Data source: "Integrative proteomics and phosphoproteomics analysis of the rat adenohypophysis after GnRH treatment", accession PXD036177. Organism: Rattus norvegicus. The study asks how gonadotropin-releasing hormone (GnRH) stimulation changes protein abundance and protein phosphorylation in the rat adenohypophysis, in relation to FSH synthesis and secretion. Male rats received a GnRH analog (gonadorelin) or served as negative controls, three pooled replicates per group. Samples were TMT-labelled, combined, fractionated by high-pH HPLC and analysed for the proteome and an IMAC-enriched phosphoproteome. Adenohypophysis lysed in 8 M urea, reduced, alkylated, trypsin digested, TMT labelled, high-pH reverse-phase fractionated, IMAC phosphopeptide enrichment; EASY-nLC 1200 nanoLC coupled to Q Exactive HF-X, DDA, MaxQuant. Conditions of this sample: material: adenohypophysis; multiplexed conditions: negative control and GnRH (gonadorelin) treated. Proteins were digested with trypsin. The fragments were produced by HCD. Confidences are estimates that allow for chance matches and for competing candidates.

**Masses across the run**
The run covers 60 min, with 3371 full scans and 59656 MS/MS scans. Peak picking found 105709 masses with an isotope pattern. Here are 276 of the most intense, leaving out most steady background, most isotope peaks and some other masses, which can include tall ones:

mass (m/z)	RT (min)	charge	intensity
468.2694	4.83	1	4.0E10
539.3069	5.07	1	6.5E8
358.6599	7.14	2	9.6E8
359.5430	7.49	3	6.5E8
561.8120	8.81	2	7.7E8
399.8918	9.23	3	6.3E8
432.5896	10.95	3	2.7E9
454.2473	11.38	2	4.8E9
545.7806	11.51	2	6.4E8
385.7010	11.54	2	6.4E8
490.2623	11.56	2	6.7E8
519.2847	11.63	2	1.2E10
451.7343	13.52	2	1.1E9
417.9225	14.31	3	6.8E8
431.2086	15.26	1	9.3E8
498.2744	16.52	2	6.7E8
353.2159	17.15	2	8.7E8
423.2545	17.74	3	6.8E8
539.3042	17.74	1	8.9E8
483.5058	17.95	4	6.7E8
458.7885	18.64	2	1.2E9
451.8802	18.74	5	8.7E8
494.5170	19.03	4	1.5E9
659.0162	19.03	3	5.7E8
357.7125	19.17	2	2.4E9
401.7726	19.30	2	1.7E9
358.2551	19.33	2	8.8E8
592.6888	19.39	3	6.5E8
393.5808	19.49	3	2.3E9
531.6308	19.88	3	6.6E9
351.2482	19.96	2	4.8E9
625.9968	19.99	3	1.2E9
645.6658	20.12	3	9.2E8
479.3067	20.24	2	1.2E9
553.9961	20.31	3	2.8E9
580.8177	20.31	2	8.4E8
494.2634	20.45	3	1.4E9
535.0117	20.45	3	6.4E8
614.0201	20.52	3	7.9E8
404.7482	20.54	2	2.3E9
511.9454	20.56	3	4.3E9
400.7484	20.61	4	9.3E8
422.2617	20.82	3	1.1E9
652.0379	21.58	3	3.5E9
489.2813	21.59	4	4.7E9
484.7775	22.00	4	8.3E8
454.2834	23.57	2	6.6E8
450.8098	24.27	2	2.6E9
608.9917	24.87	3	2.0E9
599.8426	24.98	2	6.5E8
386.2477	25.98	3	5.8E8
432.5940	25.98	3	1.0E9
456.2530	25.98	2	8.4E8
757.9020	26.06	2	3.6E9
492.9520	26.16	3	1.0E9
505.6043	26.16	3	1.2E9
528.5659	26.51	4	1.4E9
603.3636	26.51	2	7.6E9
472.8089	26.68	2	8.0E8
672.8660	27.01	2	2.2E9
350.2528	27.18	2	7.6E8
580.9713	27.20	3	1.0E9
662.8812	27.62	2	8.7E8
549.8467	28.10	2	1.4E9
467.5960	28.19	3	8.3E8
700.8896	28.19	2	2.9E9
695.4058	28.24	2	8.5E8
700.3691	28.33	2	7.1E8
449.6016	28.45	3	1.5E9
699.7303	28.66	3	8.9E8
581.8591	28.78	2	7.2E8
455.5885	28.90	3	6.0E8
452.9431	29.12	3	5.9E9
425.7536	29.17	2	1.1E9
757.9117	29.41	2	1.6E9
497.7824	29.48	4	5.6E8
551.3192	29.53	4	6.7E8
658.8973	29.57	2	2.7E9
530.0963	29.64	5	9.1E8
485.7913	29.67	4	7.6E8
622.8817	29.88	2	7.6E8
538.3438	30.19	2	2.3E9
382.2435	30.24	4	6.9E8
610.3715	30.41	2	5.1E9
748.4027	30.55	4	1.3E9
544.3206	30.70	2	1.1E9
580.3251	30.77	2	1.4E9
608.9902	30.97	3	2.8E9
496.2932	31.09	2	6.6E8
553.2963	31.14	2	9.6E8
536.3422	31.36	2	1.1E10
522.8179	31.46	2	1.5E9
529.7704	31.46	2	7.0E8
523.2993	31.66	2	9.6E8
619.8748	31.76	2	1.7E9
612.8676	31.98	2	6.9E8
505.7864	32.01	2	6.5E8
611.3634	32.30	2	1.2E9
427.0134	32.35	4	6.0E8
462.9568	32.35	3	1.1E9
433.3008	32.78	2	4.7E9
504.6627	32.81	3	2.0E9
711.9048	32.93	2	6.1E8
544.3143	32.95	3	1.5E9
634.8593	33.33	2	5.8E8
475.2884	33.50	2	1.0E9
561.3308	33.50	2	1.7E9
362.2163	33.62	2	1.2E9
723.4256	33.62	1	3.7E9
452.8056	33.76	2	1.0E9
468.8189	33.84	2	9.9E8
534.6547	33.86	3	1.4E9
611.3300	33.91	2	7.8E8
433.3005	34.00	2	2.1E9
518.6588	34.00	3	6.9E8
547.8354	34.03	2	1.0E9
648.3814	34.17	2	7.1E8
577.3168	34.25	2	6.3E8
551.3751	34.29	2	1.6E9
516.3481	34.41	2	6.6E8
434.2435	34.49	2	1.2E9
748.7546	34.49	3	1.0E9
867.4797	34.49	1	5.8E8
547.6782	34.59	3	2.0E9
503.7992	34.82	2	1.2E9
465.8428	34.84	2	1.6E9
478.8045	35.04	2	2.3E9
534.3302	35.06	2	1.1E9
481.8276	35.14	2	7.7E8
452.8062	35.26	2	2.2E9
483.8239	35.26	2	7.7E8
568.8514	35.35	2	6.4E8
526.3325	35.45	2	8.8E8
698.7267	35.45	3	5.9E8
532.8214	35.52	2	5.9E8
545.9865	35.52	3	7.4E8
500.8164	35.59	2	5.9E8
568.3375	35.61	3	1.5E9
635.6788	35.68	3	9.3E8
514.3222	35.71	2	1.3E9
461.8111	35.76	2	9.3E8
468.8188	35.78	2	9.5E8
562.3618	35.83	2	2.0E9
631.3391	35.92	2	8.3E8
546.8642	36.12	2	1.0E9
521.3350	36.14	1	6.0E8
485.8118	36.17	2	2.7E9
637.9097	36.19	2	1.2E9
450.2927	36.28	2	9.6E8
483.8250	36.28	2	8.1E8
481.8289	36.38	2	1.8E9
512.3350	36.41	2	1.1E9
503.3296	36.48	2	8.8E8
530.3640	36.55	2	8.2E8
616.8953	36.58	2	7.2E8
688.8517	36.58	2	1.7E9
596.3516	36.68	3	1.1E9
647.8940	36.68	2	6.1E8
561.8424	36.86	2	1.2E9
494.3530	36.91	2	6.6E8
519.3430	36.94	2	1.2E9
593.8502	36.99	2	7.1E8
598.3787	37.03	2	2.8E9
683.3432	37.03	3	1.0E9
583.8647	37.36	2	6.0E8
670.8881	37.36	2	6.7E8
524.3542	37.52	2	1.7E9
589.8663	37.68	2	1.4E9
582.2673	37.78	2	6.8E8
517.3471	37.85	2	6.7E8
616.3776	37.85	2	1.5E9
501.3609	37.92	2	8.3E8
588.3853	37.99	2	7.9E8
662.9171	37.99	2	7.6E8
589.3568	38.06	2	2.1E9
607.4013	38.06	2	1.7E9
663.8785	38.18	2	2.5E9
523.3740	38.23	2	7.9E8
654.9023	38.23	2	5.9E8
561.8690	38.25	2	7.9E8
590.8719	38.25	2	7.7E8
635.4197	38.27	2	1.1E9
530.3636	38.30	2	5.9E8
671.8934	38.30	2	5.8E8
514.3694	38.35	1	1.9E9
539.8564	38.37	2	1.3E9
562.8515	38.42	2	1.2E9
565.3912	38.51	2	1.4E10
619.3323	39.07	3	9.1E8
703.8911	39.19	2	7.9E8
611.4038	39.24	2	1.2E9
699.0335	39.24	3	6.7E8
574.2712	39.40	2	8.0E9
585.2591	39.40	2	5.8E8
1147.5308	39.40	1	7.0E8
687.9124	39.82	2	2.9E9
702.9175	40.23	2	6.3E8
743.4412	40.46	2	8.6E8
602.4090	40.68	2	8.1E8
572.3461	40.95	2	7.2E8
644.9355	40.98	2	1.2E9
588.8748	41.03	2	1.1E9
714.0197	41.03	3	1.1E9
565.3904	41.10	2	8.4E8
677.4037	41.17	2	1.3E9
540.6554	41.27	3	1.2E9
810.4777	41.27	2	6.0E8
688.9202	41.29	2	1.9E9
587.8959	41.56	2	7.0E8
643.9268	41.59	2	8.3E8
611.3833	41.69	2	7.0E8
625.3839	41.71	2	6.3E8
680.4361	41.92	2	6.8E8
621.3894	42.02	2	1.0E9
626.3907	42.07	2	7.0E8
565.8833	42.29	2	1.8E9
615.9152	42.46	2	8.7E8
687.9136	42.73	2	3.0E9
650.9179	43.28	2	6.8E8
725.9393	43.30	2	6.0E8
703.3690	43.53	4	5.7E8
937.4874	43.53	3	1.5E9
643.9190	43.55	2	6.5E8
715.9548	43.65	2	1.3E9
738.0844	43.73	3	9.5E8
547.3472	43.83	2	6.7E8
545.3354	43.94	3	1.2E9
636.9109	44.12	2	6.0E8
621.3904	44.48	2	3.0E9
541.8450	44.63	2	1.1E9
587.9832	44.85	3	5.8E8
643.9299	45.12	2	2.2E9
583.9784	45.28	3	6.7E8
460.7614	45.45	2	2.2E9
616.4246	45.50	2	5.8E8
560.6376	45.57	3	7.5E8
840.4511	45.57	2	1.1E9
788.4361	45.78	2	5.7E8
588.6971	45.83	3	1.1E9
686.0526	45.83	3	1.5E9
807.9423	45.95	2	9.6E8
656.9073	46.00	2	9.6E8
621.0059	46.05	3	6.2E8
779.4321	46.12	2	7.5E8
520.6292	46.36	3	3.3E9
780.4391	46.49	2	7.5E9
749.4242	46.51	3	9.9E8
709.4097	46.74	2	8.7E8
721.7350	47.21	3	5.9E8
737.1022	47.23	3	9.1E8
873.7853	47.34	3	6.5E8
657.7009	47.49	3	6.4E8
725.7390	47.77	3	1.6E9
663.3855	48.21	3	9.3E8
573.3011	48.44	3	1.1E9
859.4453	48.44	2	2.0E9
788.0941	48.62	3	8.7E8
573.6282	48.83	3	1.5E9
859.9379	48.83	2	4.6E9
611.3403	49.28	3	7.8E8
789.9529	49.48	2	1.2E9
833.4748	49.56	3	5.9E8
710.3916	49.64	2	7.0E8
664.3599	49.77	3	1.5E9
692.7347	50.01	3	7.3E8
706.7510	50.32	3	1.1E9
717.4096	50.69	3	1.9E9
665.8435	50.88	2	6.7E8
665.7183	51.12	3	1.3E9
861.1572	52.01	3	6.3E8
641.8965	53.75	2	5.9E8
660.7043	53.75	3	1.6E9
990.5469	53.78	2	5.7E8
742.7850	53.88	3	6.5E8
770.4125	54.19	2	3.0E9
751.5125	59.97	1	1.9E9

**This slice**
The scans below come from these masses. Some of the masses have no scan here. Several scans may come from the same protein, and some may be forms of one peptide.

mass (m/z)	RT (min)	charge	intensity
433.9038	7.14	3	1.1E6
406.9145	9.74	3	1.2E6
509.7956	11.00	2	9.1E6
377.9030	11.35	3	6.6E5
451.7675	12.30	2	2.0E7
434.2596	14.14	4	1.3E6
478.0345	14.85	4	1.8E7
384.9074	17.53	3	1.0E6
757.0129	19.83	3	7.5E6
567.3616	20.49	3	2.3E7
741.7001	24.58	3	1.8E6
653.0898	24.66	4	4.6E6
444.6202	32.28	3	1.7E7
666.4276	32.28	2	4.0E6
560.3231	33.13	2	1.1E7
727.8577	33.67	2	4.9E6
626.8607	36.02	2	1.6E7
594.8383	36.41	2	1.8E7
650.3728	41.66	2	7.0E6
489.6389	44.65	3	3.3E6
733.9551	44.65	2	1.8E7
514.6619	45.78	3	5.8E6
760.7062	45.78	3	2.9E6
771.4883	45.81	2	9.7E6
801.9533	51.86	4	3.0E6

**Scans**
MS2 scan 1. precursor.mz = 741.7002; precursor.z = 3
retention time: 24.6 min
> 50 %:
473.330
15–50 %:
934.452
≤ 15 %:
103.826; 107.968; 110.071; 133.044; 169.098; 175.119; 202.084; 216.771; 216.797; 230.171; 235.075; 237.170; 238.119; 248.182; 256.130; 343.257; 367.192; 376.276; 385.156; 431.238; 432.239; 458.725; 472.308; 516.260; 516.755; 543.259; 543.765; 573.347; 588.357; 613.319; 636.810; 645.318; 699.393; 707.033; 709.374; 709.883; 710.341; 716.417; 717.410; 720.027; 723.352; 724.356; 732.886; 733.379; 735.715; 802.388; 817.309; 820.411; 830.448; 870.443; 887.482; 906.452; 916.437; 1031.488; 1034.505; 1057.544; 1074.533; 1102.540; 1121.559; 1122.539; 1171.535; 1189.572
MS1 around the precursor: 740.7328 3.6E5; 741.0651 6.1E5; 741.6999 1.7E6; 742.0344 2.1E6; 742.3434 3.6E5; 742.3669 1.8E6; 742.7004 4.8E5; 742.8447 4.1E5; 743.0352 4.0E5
Assignment: [TMT6plex]-LETC[Carbamidomethyl]SNPASM[Oxidation]GNQDPK[TMT6plex], 99%
Annotation: 473.33 (y2) | 934.45 (b6) | 588.36 (y3) | 1102.54 (b8) | 733.38 (b4) | 230.17 (cleaved tag) | 376.28 (y1) | 887.48 (y6) | 820.41 (b5) | 716.42 (y4) | 906.45 (a6) | 238.12 (internal PAS-H2O) | 916.44 (b6-H2O) | 1057.54 (y8-CH4SO) | 699.39 (y4-NH3) | 1121.56 (y8) | 573.35 (b3) | 1189.57 (b9) | 645.32 (y10++) | 235.08 (internal SM[Oxidation]) | 256.13 (internal PAS) | 237.17 (y2++) | 830.45 (y5) | 1034.51 (y7) | 169.10 (internal PA) | 870.44 (y6-NH3) | 636.81 (y10-NH3++) | 802.39 (b5-H2O) | 202.08 (internal SN) | 1031.49 (b7) | 133.04 (Imm-C(cam)) | 343.26 (b1)

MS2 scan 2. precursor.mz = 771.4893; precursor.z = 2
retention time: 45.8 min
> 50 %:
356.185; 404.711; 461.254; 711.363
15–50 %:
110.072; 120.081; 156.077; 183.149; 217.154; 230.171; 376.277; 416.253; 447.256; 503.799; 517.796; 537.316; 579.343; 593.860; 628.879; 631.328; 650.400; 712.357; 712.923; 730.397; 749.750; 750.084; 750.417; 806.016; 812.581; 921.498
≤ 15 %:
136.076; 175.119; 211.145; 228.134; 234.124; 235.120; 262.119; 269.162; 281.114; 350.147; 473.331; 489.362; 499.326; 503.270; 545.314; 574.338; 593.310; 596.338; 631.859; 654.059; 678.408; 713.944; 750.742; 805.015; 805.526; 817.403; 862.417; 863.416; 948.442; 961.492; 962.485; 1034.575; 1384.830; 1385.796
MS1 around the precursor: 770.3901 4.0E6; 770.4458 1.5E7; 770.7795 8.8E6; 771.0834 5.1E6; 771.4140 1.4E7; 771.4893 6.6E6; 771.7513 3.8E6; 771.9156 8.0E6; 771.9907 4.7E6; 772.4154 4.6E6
Assignment: [TMT6plex]-SGEQVPLLLK[TMT6plex], 90%
Annotation: 230.17 (cleaved tag) | 812.58 (y5) | 376.28 (y1) | 730.40 (b5) | 631.33 (b4) | 503.27 (b3) | 489.36 (y2)

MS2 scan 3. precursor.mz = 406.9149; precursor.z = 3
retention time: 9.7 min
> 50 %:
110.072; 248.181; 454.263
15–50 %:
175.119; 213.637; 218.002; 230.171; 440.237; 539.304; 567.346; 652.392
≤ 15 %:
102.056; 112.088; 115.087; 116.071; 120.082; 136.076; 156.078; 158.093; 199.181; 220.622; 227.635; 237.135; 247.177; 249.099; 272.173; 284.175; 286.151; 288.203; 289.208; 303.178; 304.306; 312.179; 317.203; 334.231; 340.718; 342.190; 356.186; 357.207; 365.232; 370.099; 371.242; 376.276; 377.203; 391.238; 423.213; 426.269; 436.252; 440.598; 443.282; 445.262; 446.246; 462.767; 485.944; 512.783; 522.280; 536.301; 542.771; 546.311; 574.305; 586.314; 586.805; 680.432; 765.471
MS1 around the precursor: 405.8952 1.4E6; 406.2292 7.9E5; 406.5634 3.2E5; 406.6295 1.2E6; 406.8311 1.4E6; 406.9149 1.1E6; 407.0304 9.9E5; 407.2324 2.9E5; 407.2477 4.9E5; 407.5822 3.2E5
Assignment: [TMT6plex]-SHLIVHQR, 99%
Annotation: 110.07 (Imm-H) | 454.26 (b2) | 175.12 (y1) | 539.30 (y4) | 440.24 (y3) | 567.35 (b3) | 230.17 (cleaved tag) | 652.39 (y5) | 317.20 (b1) | 227.64 (b2++) | 220.62 (y3++) | 284.18 (b3++) | 303.18 (y2) | 112.09 (Imm-R-NH3) | 426.27 (a2) | 423.21 (y3-NH3) | 289.21 (a1) | 436.25 (b2-H2O) | 680.43 (b4) | 286.15 (y2-NH3) | 237.14 (internal VH) | 158.09 (y1-NH3) | 522.28 (y4-NH3) | 765.47 (y6) | 340.72 (b4++)

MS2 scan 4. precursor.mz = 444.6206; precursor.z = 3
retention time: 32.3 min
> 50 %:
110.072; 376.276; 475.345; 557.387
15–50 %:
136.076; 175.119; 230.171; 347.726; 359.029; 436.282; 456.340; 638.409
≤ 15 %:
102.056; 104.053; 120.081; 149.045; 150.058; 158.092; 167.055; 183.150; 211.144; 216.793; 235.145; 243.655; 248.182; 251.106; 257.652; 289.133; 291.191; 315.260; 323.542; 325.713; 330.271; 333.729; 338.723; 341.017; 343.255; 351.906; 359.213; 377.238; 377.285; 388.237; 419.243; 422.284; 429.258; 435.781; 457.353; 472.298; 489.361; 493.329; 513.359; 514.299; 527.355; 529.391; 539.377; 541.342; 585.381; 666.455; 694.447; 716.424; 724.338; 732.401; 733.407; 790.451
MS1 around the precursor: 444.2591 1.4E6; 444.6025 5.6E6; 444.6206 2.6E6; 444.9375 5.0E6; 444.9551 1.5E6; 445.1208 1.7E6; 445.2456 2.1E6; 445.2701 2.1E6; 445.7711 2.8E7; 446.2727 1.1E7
Assignment: [TMT6plex]-LLTHYVK[TMT6plex], 99%
Annotation: 110.07 (Imm-H) | 557.39 (b3) | 475.35 (y2) | 376.28 (y1) | 136.08 (Imm-Y) | 638.41 (y3) | 230.17 (cleaved tag) | 347.73 (b4++) | 456.34 (b2) | 343.26 (b1) | 539.38 (b3-H2O) | 694.45 (b4) | 338.72 (b4-H2O++) | 388.24 (y4++) | 666.46 (a4) | 315.26 (a1) | 529.39 (a3) | 429.26 (b5++)

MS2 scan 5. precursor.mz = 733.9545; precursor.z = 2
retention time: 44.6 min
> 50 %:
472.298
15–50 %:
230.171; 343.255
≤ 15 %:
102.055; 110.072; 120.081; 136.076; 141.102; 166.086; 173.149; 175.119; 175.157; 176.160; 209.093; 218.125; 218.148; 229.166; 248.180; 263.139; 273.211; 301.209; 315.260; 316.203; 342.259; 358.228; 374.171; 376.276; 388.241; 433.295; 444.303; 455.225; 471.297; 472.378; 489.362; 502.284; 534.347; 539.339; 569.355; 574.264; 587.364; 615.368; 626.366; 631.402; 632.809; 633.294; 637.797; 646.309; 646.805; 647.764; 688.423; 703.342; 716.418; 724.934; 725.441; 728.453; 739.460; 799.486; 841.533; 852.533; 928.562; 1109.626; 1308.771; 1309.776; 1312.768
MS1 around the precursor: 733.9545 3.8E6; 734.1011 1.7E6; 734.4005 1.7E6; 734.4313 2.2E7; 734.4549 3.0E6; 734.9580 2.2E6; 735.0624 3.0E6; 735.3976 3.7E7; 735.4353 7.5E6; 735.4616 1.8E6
Assignment: [TMT6plex]-ASNLLLSYK[TMT6plex], 99%
Annotation: 230.17 (cleaved tag) | 376.28 (y1) | 626.37 (y3) | 615.37 (b4) | 739.46 (y4) | 728.45 (b5) | 725.44 (parent-NH3++) | 301.21 (b1) | 852.53 (y5) | 841.53 (b6) | 539.34 (y2) | 502.28 (b3) | 273.21 (a1) | 136.08 (Imm-Y) | 388.24 (b2) | 928.56 (b7)

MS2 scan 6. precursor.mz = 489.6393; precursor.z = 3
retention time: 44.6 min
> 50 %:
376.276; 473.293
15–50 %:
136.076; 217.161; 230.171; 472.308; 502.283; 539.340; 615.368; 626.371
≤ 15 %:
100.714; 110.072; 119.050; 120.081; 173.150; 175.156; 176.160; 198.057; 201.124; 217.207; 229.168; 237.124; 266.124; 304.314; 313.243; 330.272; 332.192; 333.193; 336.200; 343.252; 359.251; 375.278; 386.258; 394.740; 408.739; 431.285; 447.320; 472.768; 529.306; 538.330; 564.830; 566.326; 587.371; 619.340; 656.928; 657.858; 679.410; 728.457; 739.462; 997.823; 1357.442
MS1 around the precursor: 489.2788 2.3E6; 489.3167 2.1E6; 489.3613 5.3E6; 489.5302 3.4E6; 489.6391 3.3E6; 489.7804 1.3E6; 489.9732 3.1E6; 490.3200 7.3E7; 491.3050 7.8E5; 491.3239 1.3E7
The same neutral mass as scan 5, in a different charge state and at about the same time. Recurring here: scan 5's b3, b4, b5, y1, y2, y3 and y4.
Assignment: [TMT6plex]-ASNLLLSYK[TMT6plex], 99%
Annotation: 376.28 (y1) | 230.17 (cleaved tag) | 615.37 (b4) | 136.08 (Imm-Y) | 626.37 (y3) | 502.28 (b3) | 539.34 (y2) | 728.46 (b5) | 739.46 (y4) | 587.37 (a4) | 359.25 (y1-NH3)

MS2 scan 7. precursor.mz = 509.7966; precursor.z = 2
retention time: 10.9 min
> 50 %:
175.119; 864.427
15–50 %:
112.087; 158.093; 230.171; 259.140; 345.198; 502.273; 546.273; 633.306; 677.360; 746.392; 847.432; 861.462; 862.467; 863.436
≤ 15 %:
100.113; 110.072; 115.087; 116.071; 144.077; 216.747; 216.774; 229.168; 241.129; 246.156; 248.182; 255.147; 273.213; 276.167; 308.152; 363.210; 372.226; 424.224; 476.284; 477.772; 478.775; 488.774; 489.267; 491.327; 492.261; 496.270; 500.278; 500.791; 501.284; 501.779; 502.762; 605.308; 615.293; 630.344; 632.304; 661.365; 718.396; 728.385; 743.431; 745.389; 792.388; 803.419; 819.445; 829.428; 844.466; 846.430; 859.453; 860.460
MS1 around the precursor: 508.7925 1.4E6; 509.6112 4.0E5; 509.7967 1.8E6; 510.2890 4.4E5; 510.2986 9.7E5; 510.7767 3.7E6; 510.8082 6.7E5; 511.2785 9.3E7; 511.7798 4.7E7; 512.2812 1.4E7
Assignment: [TMT6plex]-QNASLTR, 99%
Annotation: 175.12 (y1) | 230.17 (cleaved tag) | 259.14 (y2-NH3) | 158.09 (y1-NH3) | 112.09 (Imm-R-NH3) | 501.28 (parent-NH3++) | 500.79 (parent-H2O++) | 743.43 (b5) | 630.34 (b4) | 276.17 (y2) | 372.23 (y3-NH3) | 661.37 (y6) | 476.28 (y4)

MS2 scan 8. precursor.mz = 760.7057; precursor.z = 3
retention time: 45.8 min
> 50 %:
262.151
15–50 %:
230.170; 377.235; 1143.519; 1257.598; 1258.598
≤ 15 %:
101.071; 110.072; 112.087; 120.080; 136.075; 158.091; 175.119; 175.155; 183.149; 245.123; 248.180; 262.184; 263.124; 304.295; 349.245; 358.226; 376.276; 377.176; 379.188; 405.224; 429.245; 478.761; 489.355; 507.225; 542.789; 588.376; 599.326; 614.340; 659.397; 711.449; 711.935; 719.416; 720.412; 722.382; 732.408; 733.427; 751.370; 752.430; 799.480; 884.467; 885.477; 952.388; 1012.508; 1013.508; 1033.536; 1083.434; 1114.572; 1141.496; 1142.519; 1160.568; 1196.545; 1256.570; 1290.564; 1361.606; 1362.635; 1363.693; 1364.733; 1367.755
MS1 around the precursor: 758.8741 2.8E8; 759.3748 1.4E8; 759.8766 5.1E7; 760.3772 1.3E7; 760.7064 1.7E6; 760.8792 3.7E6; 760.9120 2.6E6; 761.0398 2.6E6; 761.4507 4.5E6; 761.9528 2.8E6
Assignment: [TMT6plex]-REC[Carbamidomethyl]PLAQLMDSETDMVR, 90%
Annotation: 230.17 (cleaved tag) | 175.12 (y1) | 542.79 (b7++) | 599.33 (b8++) | 952.39 (y8) | 158.09 (y1-NH3) | 722.38 (b10++) | 1083.43 (y9) | 478.76 (b6++) | 405.22 (y3) | 101.07 (Imm-Q) | 885.48 (b5) | 112.09 (Imm-R-NH3) | 1196.55 (y10)

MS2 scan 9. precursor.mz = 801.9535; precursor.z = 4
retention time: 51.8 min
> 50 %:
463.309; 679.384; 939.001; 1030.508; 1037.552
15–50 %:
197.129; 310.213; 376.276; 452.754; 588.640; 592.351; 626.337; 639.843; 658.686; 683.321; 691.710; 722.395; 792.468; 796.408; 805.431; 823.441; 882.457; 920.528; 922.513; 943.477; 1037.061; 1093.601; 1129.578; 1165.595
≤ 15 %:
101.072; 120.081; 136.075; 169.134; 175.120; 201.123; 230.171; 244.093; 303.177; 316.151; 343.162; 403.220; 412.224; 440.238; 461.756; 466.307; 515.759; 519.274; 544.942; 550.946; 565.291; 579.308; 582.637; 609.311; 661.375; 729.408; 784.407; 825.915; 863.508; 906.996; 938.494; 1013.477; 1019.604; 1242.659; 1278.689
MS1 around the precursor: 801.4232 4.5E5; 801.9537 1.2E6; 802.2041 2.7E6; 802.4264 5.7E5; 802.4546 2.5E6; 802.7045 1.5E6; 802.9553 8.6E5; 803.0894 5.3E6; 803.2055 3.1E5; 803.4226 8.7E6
Assignment: [TMT6plex]-AM[Oxidation]ESHK[TMT6plex]DEFTIIPVLVGALSESK[TMT6plex], 99%
Annotation: 939.00 (b12++) | 679.38 (y4) | 463.31 (y2) | 592.35 (y3) | 626.34 (b12+++) | 376.28 (y1) | 882.46 (b11++) | 920.53 (y7) | 691.71 (b14+++) | 1037.06 (b14++) | 792.47 (y5) | 588.64 (b11+++) | 310.21 (internal IPV) | 197.13 (internal PV) | 1093.60 (b15++) | 658.69 (b13+++) | 729.41 (b15+++) | 169.13 (internal PV-CO) | 230.17 (cleaved tag) | 550.95 (b10+++) | 120.08 (Imm-F) | 825.92 (b10++) | 661.38 (y4-H2O) | 201.12 (internal LS) | 863.51 (y6) | 1019.60 (y8) | 466.31 (internal PVLVG)

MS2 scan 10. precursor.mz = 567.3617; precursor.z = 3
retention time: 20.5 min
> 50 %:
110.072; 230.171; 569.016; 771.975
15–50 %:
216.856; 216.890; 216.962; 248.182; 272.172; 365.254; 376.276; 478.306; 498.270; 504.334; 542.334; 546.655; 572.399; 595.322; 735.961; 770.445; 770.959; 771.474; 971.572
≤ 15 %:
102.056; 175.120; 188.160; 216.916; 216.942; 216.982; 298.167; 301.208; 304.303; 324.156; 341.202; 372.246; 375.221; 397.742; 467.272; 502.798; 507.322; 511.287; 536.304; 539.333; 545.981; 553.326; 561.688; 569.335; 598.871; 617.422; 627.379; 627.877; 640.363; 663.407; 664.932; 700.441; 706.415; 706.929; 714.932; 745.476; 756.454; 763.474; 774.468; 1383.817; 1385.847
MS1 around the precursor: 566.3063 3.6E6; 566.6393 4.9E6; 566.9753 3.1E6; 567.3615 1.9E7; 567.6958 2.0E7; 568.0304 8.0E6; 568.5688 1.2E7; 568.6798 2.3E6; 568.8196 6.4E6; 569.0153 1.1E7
Assignment: [TMT6plex]-AAK[TMT6plex]PEQIQK[TMT6plex], 99%
Annotation: 230.17 (cleaved tag) | 376.28 (y1) | 971.57 (y6) | 365.25 (b3++) | 478.31 (b5++) | 504.33 (y2) | 542.33 (b6++) | 617.42 (y3) | 700.44 (y8++) | 745.48 (y4) | 372.25 (b2) | 301.21 (b1) | 561.69 (parent-NH3+++) | 598.87 (b7++) | 102.06 (Imm-E)

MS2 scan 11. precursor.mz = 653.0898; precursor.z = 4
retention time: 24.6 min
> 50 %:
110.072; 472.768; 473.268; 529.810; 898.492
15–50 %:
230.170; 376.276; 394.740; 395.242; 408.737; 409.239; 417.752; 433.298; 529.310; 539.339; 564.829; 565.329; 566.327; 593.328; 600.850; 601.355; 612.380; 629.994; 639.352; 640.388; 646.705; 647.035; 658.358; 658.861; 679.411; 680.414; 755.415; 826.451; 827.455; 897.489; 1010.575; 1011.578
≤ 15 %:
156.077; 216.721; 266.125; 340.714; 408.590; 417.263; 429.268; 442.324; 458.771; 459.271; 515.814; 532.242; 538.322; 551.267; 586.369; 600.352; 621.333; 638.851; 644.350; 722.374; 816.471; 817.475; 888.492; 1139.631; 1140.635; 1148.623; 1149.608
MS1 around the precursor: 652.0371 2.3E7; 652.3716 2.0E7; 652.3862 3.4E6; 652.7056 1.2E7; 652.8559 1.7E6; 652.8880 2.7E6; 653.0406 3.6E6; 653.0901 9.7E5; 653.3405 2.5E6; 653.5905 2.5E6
Assignment: [TMT6plex]-VIHTGEK[TMT6plex]PYEC[Carbamidomethyl]DEC[Carbamidomethyl]GK[TMT6plex], 90%
Annotation: 110.07 (Imm-H) | 376.28 (y1) | 433.30 (y2) | 230.17 (cleaved tag) | 593.33 (y3) | 612.38 (b7++) | 629.99 (b12+++) | 442.32 (b2) | 722.37 (y4) | 408.59 (b7+++)
Looks chimeric with: [TMT6plex]-AQHLHQLAADTYK[TMT6plex] (3+), giving 429.27 (b2) | 539.34 (y2) | 566.33 (b3) | 640.39 (y3) | 679.41 (b4) | 755.42 (y4) | 816.47 (b5) | 826.45 (y5) | 897.49 (y6) | 1010.58 (y7)

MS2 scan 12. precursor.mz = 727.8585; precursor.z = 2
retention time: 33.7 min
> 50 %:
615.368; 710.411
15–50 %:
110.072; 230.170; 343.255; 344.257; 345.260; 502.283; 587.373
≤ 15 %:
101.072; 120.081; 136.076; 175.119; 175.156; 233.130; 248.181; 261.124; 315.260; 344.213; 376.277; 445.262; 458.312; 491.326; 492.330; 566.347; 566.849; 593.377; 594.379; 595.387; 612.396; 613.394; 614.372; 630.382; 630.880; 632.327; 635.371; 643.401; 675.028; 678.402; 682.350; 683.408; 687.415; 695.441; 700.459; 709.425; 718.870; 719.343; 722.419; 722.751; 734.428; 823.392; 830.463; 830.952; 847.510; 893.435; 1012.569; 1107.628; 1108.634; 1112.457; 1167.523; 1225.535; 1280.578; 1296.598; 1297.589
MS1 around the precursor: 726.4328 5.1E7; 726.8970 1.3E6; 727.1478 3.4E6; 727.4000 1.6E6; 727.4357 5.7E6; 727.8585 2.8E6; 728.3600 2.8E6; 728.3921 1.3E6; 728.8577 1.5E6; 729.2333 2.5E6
Assignment: [TMT6plex]-LC[Carbamidomethyl]EFNC[Carbamidomethyl]NIR, 90%
Annotation: 230.17 (cleaved tag) | 343.26 (b1) | 175.12 (y1) | 315.26 (a1) | 1112.46 (y8) | 632.33 (b3) | 823.39 (y6) | 719.34 (parent-NH3++) | 1167.52 (b7) | 893.44 (b5) | 120.08 (Imm-F) | 1280.58 (b8)

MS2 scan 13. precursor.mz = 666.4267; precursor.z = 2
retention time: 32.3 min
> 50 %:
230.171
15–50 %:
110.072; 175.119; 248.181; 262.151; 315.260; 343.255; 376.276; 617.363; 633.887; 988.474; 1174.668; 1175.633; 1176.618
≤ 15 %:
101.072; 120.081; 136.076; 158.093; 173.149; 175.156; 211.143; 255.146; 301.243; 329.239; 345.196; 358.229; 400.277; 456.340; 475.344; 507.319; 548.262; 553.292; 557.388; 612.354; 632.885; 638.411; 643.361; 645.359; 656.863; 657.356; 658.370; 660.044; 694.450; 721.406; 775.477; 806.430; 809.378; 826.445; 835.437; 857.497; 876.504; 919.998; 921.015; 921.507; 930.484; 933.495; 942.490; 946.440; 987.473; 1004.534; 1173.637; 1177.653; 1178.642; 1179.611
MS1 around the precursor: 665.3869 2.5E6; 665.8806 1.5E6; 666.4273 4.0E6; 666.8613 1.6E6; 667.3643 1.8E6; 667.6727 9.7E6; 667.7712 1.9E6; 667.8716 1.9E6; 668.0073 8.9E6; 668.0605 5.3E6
The same neutral mass as scan 4, in a different charge state and at about the same time. Shared peaks include scan 4's b1, b2, b3, b4, y1, y2 and y3.
Assignment: [TMT6plex]-LLTHYVK[TMT6plex], 99%
Annotation: 230.17 (cleaved tag) | 110.07 (Imm-H) | 343.26 (b1) | 376.28 (y1) | 315.26 (a1) | 638.41 (y3) | 456.34 (b2) | 876.50 (y5) | 475.34 (y2) | 557.39 (b3) | 775.48 (y4) | 136.08 (Imm-Y) | 694.45 (b4)

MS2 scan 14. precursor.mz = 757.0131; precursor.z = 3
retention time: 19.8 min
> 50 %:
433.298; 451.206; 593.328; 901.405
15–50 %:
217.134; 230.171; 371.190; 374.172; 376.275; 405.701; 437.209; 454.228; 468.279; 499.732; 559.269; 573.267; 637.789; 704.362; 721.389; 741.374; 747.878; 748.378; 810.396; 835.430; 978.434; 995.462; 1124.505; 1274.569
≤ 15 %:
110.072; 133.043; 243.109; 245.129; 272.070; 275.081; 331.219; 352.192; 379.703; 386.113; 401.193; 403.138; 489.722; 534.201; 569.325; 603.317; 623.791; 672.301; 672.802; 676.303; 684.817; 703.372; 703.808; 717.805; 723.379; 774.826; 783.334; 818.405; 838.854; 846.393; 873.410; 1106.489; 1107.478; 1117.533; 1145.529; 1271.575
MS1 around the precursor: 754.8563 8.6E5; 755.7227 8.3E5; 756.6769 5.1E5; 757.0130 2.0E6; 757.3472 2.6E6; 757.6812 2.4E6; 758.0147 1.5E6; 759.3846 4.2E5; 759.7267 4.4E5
Assignment: [TMT6plex]-THTGDC[Carbamidomethyl]PFEC[Carbamidomethyl]NQC[Carbamidomethyl]GK[TMT6plex], 99%
Annotation: 593.33 (y3) | 433.30 (y2) | 451.21 (b6++) | 901.41 (b6) | 741.37 (b5) | 637.79 (b9++) | 995.46 (y6) | 835.43 (y5) | 721.39 (y4) | 573.27 (b8++) | 499.73 (b7++) | 217.13 (internal PF-CO) | 704.36 (y4-NH3) | 230.17 (cleaved tag) | 1124.51 (y7) | 376.28 (y1) | 1274.57 (b9) | 468.28 (b2) | 371.19 (b5++) | 978.43 (y6-NH3) | 374.17 (internal PFE) | 873.41 (a6) | 1145.53 (b8) | 133.04 (Imm-C(cam)) | 245.13 (internal PF) | 1107.48 (y7-NH3) | 684.82 (y9++) | 774.83 (b11++) | 818.41 (y5-NH3) | 838.85 (b12++) | 569.33 (b3) | 403.14 (internal C[Carbamidomethyl]NQ) | 717.81 (b10++) | 534.20 (internal C[Carbamidomethyl]PFE) | 676.30 (y9-NH3++) | 110.07 (Imm-H) | 275.08 (internal C[Carbamidomethyl]N) | 1117.53 (a8) | 1106.49 (y7-H2O) | 243.11 (internal NQ) | 489.72 (y6-NH3++) | 1271.58 (y8) | 331.22 (b1)

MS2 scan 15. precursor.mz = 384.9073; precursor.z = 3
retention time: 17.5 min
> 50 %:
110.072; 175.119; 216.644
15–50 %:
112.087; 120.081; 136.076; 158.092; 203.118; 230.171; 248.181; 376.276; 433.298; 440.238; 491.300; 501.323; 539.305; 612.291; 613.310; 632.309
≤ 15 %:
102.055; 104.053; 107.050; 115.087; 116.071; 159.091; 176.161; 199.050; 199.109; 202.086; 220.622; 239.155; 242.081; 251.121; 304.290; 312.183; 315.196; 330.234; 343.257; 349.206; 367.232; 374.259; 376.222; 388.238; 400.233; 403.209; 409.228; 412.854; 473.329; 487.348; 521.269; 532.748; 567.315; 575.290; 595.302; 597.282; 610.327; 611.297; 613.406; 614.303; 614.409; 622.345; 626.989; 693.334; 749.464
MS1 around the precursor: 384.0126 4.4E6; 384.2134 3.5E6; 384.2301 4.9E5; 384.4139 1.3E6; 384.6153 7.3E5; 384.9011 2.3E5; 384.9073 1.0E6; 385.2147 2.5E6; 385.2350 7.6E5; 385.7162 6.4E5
Assignment: [TMT6plex]-SALIVHQR, 95%
Annotation: 110.07 (Imm-H) | 175.12 (y1) | 230.17 (cleaved tag) | 501.32 (b3) | 440.24 (y3) | 112.09 (Imm-R-NH3) | 158.09 (y1-NH3) | 539.31 (y4) | 388.24 (b2) | 614.41 (b4) | 473.33 (a3) | 220.62 (y3++)

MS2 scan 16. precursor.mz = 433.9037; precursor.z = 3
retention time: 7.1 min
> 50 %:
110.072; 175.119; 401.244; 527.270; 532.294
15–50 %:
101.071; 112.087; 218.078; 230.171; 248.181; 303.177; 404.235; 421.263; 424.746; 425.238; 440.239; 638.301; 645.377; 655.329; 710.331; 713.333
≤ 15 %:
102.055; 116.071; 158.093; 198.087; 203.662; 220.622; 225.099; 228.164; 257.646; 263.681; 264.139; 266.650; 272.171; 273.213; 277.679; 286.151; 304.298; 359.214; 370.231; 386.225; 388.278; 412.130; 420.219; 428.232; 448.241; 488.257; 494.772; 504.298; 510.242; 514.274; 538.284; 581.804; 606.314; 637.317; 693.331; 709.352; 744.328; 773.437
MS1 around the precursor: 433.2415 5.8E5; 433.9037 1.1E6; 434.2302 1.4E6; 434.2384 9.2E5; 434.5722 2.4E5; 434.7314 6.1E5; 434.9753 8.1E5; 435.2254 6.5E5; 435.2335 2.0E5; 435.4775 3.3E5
Assignment: [TMT6plex]-SSQLQSHQR, 99%
Annotation: 532.29 (b3) | 175.12 (y1) | 527.27 (y4) | 110.07 (Imm-H) | 101.07 (Imm-Q) | 655.33 (y5) | 230.17 (cleaved tag) | 404.24 (b2) | 638.30 (y5-NH3) | 645.38 (b4) | 303.18 (y2) | 440.24 (y3) | 112.09 (Imm-R-NH3) | 428.23 (parent-NH3+++) | 158.09 (y1-NH3) | 504.30 (a3) | 220.62 (y3++) | 264.14 (y4++) | 386.23 (b2-H2O) | 510.24 (y4-NH3) | 637.32 (y5-H2O) | 286.15 (y2-NH3) | 225.10 (internal SH) | 773.44 (b5)

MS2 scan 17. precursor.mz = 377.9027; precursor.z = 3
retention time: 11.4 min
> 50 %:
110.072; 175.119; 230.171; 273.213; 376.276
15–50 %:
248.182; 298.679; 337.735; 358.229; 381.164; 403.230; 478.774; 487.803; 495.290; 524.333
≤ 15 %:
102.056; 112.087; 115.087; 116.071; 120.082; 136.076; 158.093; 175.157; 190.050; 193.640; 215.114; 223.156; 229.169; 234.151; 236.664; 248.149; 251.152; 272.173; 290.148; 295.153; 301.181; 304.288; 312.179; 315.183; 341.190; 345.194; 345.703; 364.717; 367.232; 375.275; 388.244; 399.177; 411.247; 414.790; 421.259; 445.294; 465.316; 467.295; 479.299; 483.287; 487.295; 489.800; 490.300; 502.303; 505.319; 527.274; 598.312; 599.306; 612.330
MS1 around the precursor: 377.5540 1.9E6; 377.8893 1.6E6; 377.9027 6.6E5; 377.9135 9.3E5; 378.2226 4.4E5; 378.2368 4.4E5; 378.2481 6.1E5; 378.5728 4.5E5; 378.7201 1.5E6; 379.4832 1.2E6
Assignment: [TMT6plex]-QHLLVHR, 99%
Annotation: 175.12 (y1) | 230.17 (cleaved tag) | 110.07 (Imm-H) | 495.29 (b2) | 524.33 (y4) | 358.23 (b1) | 112.09 (Imm-R-NH3) | 411.25 (y3) | 158.09 (y1-NH3) | 248.15 (b2++) | 312.18 (y2) | 479.30 (b6++) | 467.30 (a2) | 295.15 (y2-NH3)

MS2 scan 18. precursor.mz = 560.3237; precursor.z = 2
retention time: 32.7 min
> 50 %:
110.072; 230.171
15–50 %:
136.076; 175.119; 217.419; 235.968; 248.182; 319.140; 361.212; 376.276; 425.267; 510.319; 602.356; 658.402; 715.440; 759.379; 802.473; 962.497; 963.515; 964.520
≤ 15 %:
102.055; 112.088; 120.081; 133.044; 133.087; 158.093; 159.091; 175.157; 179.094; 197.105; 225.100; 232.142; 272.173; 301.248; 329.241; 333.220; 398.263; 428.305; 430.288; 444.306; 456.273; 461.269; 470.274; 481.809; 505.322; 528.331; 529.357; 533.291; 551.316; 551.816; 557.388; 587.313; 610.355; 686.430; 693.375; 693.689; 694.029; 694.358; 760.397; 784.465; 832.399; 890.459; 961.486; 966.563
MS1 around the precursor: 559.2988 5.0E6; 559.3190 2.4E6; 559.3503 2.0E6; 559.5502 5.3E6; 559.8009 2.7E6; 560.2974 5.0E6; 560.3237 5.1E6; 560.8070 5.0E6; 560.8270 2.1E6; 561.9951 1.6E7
Assignment: [TMT6plex]-TLLEC[Carbamidomethyl]VR, 70% / [TMT6plex]-LTLEMQR, 20%
The evidence is split between these peptides.
Annotation for the leading candidate: 230.17 (cleaved tag) | 175.12 (y1) | 686.43 (b4) | 158.09 (y1-NH3) | 102.06 (Imm-E) | 133.04 (Imm-C(cam)) | 444.31 (b2) | 551.32 (parent-H2O++) | 551.82 (parent-NH3++) | 557.39 (b3) | 112.09 (Imm-R-NH3)

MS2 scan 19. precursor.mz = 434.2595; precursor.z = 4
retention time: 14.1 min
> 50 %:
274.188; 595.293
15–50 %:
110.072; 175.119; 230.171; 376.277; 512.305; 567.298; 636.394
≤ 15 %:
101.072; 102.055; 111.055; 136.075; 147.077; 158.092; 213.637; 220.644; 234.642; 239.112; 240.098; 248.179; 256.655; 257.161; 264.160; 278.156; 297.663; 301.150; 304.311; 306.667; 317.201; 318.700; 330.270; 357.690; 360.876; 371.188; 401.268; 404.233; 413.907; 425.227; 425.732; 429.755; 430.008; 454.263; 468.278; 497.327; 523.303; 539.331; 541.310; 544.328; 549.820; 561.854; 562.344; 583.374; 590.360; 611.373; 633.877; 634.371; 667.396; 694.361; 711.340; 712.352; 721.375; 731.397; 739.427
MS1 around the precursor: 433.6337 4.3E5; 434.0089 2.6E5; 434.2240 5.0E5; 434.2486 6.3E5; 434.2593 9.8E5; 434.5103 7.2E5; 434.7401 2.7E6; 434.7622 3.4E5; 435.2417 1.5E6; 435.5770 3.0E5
Assignment: no reliable match

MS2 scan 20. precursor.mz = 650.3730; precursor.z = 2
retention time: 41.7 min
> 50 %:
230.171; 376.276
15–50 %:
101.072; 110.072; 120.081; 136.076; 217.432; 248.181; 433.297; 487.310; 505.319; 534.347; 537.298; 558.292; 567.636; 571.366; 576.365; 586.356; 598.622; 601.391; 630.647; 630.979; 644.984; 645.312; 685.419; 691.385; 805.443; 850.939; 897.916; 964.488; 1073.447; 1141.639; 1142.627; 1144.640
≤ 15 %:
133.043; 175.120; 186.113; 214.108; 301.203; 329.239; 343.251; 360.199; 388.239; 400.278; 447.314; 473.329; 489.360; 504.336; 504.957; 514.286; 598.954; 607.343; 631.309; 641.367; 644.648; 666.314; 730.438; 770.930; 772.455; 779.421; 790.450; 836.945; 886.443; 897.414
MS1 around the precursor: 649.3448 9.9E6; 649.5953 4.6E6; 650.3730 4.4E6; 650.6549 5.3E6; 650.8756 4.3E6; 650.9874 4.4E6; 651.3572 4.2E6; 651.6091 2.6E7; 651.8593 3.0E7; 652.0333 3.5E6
Assignment: [TMT6plex]-SMESFLK[TMT6plex], 55% / [TMT6plex]-IGHDNTGK[TMT6plex], 10%
The evidence is split between these peptides.
Annotation for the leading candidate: 376.28 (y1) | 230.17 (cleaved tag) | 120.08 (Imm-F) | 489.36 (y2) | 641.37 (parent-H2O++)

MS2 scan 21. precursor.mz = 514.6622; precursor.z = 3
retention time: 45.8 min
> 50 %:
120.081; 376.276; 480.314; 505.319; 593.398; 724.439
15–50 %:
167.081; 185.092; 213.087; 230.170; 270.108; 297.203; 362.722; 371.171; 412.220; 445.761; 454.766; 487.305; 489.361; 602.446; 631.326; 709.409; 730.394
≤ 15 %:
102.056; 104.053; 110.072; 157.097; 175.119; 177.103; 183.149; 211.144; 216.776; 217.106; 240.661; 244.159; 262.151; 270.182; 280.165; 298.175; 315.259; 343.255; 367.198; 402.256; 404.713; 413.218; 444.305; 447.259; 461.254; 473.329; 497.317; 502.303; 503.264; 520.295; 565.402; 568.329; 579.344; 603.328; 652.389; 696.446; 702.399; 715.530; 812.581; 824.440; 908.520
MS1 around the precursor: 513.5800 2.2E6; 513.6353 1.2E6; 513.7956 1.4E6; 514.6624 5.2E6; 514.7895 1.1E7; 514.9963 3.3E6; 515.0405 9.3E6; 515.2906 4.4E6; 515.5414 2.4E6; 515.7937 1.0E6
The same neutral mass as scan 2, at another charge and at about the same time. Recurring here: scan 2's b3, b4, b5, y1, y2 and y5.
Assignment: [TMT6plex]-SGEQVPLLLK[TMT6plex], 99%
Annotation: 376.28 (y1) | 631.33 (b4) | 230.17 (cleaved tag) | 489.36 (y2) | 602.45 (y3) | 730.39 (b5) | 812.58 (y5) | 503.26 (b3) | 102.06 (Imm-E) | 702.40 (a5) | 715.53 (y4) | 603.33 (a4)
Looks chimeric with: [TMT6plex]-IHIMPSLNPDGFEK[TMT6plex] (4+), giving 480.31 (b2) | 505.32 (y2) | 593.40 (b3) | 652.39 (y3) | 709.41 (y4) | 724.44 (b4) | 824.44 (y5) | 908.52 (b6)

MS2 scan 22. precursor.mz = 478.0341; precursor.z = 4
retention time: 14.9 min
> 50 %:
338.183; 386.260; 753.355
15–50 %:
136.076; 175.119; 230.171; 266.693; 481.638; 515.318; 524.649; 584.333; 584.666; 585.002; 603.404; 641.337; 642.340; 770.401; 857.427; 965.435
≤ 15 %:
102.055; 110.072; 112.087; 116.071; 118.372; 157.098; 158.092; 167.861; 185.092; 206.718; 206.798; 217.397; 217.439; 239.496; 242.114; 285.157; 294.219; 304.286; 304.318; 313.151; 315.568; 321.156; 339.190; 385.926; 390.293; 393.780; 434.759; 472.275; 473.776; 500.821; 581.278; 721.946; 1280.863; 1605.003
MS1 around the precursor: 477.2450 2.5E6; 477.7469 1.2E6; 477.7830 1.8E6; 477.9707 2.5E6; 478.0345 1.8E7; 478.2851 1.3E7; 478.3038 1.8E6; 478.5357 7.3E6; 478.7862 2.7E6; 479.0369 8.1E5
Assignment: [TMT6plex]-K[TMT6plex]K[TMT6plex]PDTANEYR, 99%
Annotation: 338.18 (y2) | 386.26 (b4+++) | 753.36 (y6) | 175.12 (y1) | 524.65 (b8+++) | 136.08 (Imm-Y) | 230.17 (cleaved tag) | 965.44 (y8) | 481.64 (b7+++) | 721.95 (b7++) | 242.11 (y8++++) | 158.09 (y1-NH3) | 321.16 (y2-NH3) | 581.28 (y4) | 294.22 (b1++) | 102.06 (Imm-E) | 315.57 (b2+++) | 112.09 (Imm-R-NH3) | 473.78 (parent-NH3++++)

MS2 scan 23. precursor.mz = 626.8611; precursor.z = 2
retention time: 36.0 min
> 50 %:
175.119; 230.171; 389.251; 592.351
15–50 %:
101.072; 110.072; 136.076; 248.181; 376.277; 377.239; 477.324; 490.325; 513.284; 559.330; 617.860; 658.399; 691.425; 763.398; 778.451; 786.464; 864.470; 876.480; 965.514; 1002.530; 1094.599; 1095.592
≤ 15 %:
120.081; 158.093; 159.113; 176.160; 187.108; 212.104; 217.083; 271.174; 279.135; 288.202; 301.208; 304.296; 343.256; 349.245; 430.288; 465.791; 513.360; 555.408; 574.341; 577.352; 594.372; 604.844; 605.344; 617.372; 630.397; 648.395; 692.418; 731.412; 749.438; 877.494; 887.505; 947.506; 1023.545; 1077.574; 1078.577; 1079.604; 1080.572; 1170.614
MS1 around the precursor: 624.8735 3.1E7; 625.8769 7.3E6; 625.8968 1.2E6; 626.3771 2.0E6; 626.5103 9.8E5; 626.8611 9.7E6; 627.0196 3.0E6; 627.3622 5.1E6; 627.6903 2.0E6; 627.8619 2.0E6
Assignment: [TMT6plex]-FISATDTIR, 99%
Annotation: 230.17 (cleaved tag) | 175.12 (y1) | 389.25 (y3) | 864.47 (b6) | 377.24 (b1) | 965.51 (b7) | 876.48 (y8) | 763.40 (y7) | 490.33 (b2) | 617.86 (parent-H2O++) | 577.35 (b3) | 120.08 (Imm-F) | 648.40 (b4) | 158.09 (y1-NH3) | 271.17 (y2-NH3) | 749.44 (b5) | 349.25 (a1) | 947.51 (b7-H2O) | 288.20 (y2)

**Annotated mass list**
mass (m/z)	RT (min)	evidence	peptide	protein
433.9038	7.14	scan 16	[TMT6plex]-SSQLQSHQR	a variant or close relative of Zfp37
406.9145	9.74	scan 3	[TMT6plex]-SHLIVHQR	Zfp37
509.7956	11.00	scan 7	[TMT6plex]-QNASLTR	Zfp37
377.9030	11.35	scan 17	[TMT6plex]-QHLLVHR	a variant or close relative of Zfp37
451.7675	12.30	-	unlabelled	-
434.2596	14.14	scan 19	unlabelled	-
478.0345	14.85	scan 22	[TMT6plex]-K[TMT6plex]K[TMT6plex]PDTANEYR	Zfp37
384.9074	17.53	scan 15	[TMT6plex]-SALIVHQR	a variant or close relative of Zfp37
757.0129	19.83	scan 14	[TMT6plex]-THTGDC[Carbamidomethyl]PFEC[Carbamidomethyl]NQC[Carbamidomethyl]GK[TMT6plex]	a variant or close relative of Zfp37
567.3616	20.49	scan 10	[TMT6plex]-AAK[TMT6plex]PEQIQK[TMT6plex]	Vrk1
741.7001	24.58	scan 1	[TMT6plex]-LETC[Carbamidomethyl]SNPASM[Oxidation]GNQDPK[TMT6plex]	Zfp37
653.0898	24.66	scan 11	[TMT6plex]-VIHTGEK[TMT6plex]PYEC[Carbamidomethyl]DEC[Carbamidomethyl]GK[TMT6plex]	a variant or close relative of Zfp37
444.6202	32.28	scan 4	[TMT6plex]-LLTHYVK[TMT6plex]	Vps51
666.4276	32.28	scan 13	[TMT6plex]-LLTHYVK[TMT6plex]	Vps51
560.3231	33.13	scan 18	[TMT6plex]-TLLEC[Carbamidomethyl]VR (uncertain)	Vps51, if the peptide is right
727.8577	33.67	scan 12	[TMT6plex]-LC[Carbamidomethyl]EFNC[Carbamidomethyl]NIR	Vps16
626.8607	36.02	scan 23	[TMT6plex]-FISATDTIR	Vps51
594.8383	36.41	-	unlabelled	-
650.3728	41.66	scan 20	[TMT6plex]-SMESFLK[TMT6plex] (uncertain)	Rasa4, if the peptide is right
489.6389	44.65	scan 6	[TMT6plex]-ASNLLLSYK[TMT6plex]	Vrk1
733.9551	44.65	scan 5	[TMT6plex]-ASNLLLSYK[TMT6plex]	Vrk1
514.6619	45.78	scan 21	[TMT6plex]-SGEQVPLLLK[TMT6plex]	Vps16
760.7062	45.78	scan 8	[TMT6plex]-REC[Carbamidomethyl]PLAQLMDSETDMVR	Vps51
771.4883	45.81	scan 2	[TMT6plex]-SGEQVPLLLK[TMT6plex]	Vps16
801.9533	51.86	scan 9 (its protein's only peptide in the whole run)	[TMT6plex]-AM[Oxidation]ESHK[TMT6plex]DEFTIIPVLVGALSESK[TMT6plex]	Memo1 (rests on one peptide)

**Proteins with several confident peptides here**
- Scans 1, 3, 7, 11, 14, 15, 16, 17 and 22: 9 peptides of Zinc finger protein 37 (Zfp37, O88553) or of its close relatives.
- Scans 2, 12 and 21: 2 peptides of Vacuolar protein sorting-associated protein 16 homolog (Vps16, A6HQ90). These scans cover residues 254-262 and 545-554 of its 839 residues.
- Scans 4, 8, 13 and 23: 3 peptides of Vacuolar protein sorting-associated protein 51 homolog (Vps51, A6HZC7). These scans cover residues 79-95, 115-123 and 575-581 of its 782 residues. Scan 18 may belong here too.
- Scans 5, 6 and 10: 2 peptides of non-specific serine/threonine protein kinase (Vrk1, A0A8I5XW39). These scans cover residues 90-98 and 180-188 of its 438 residues.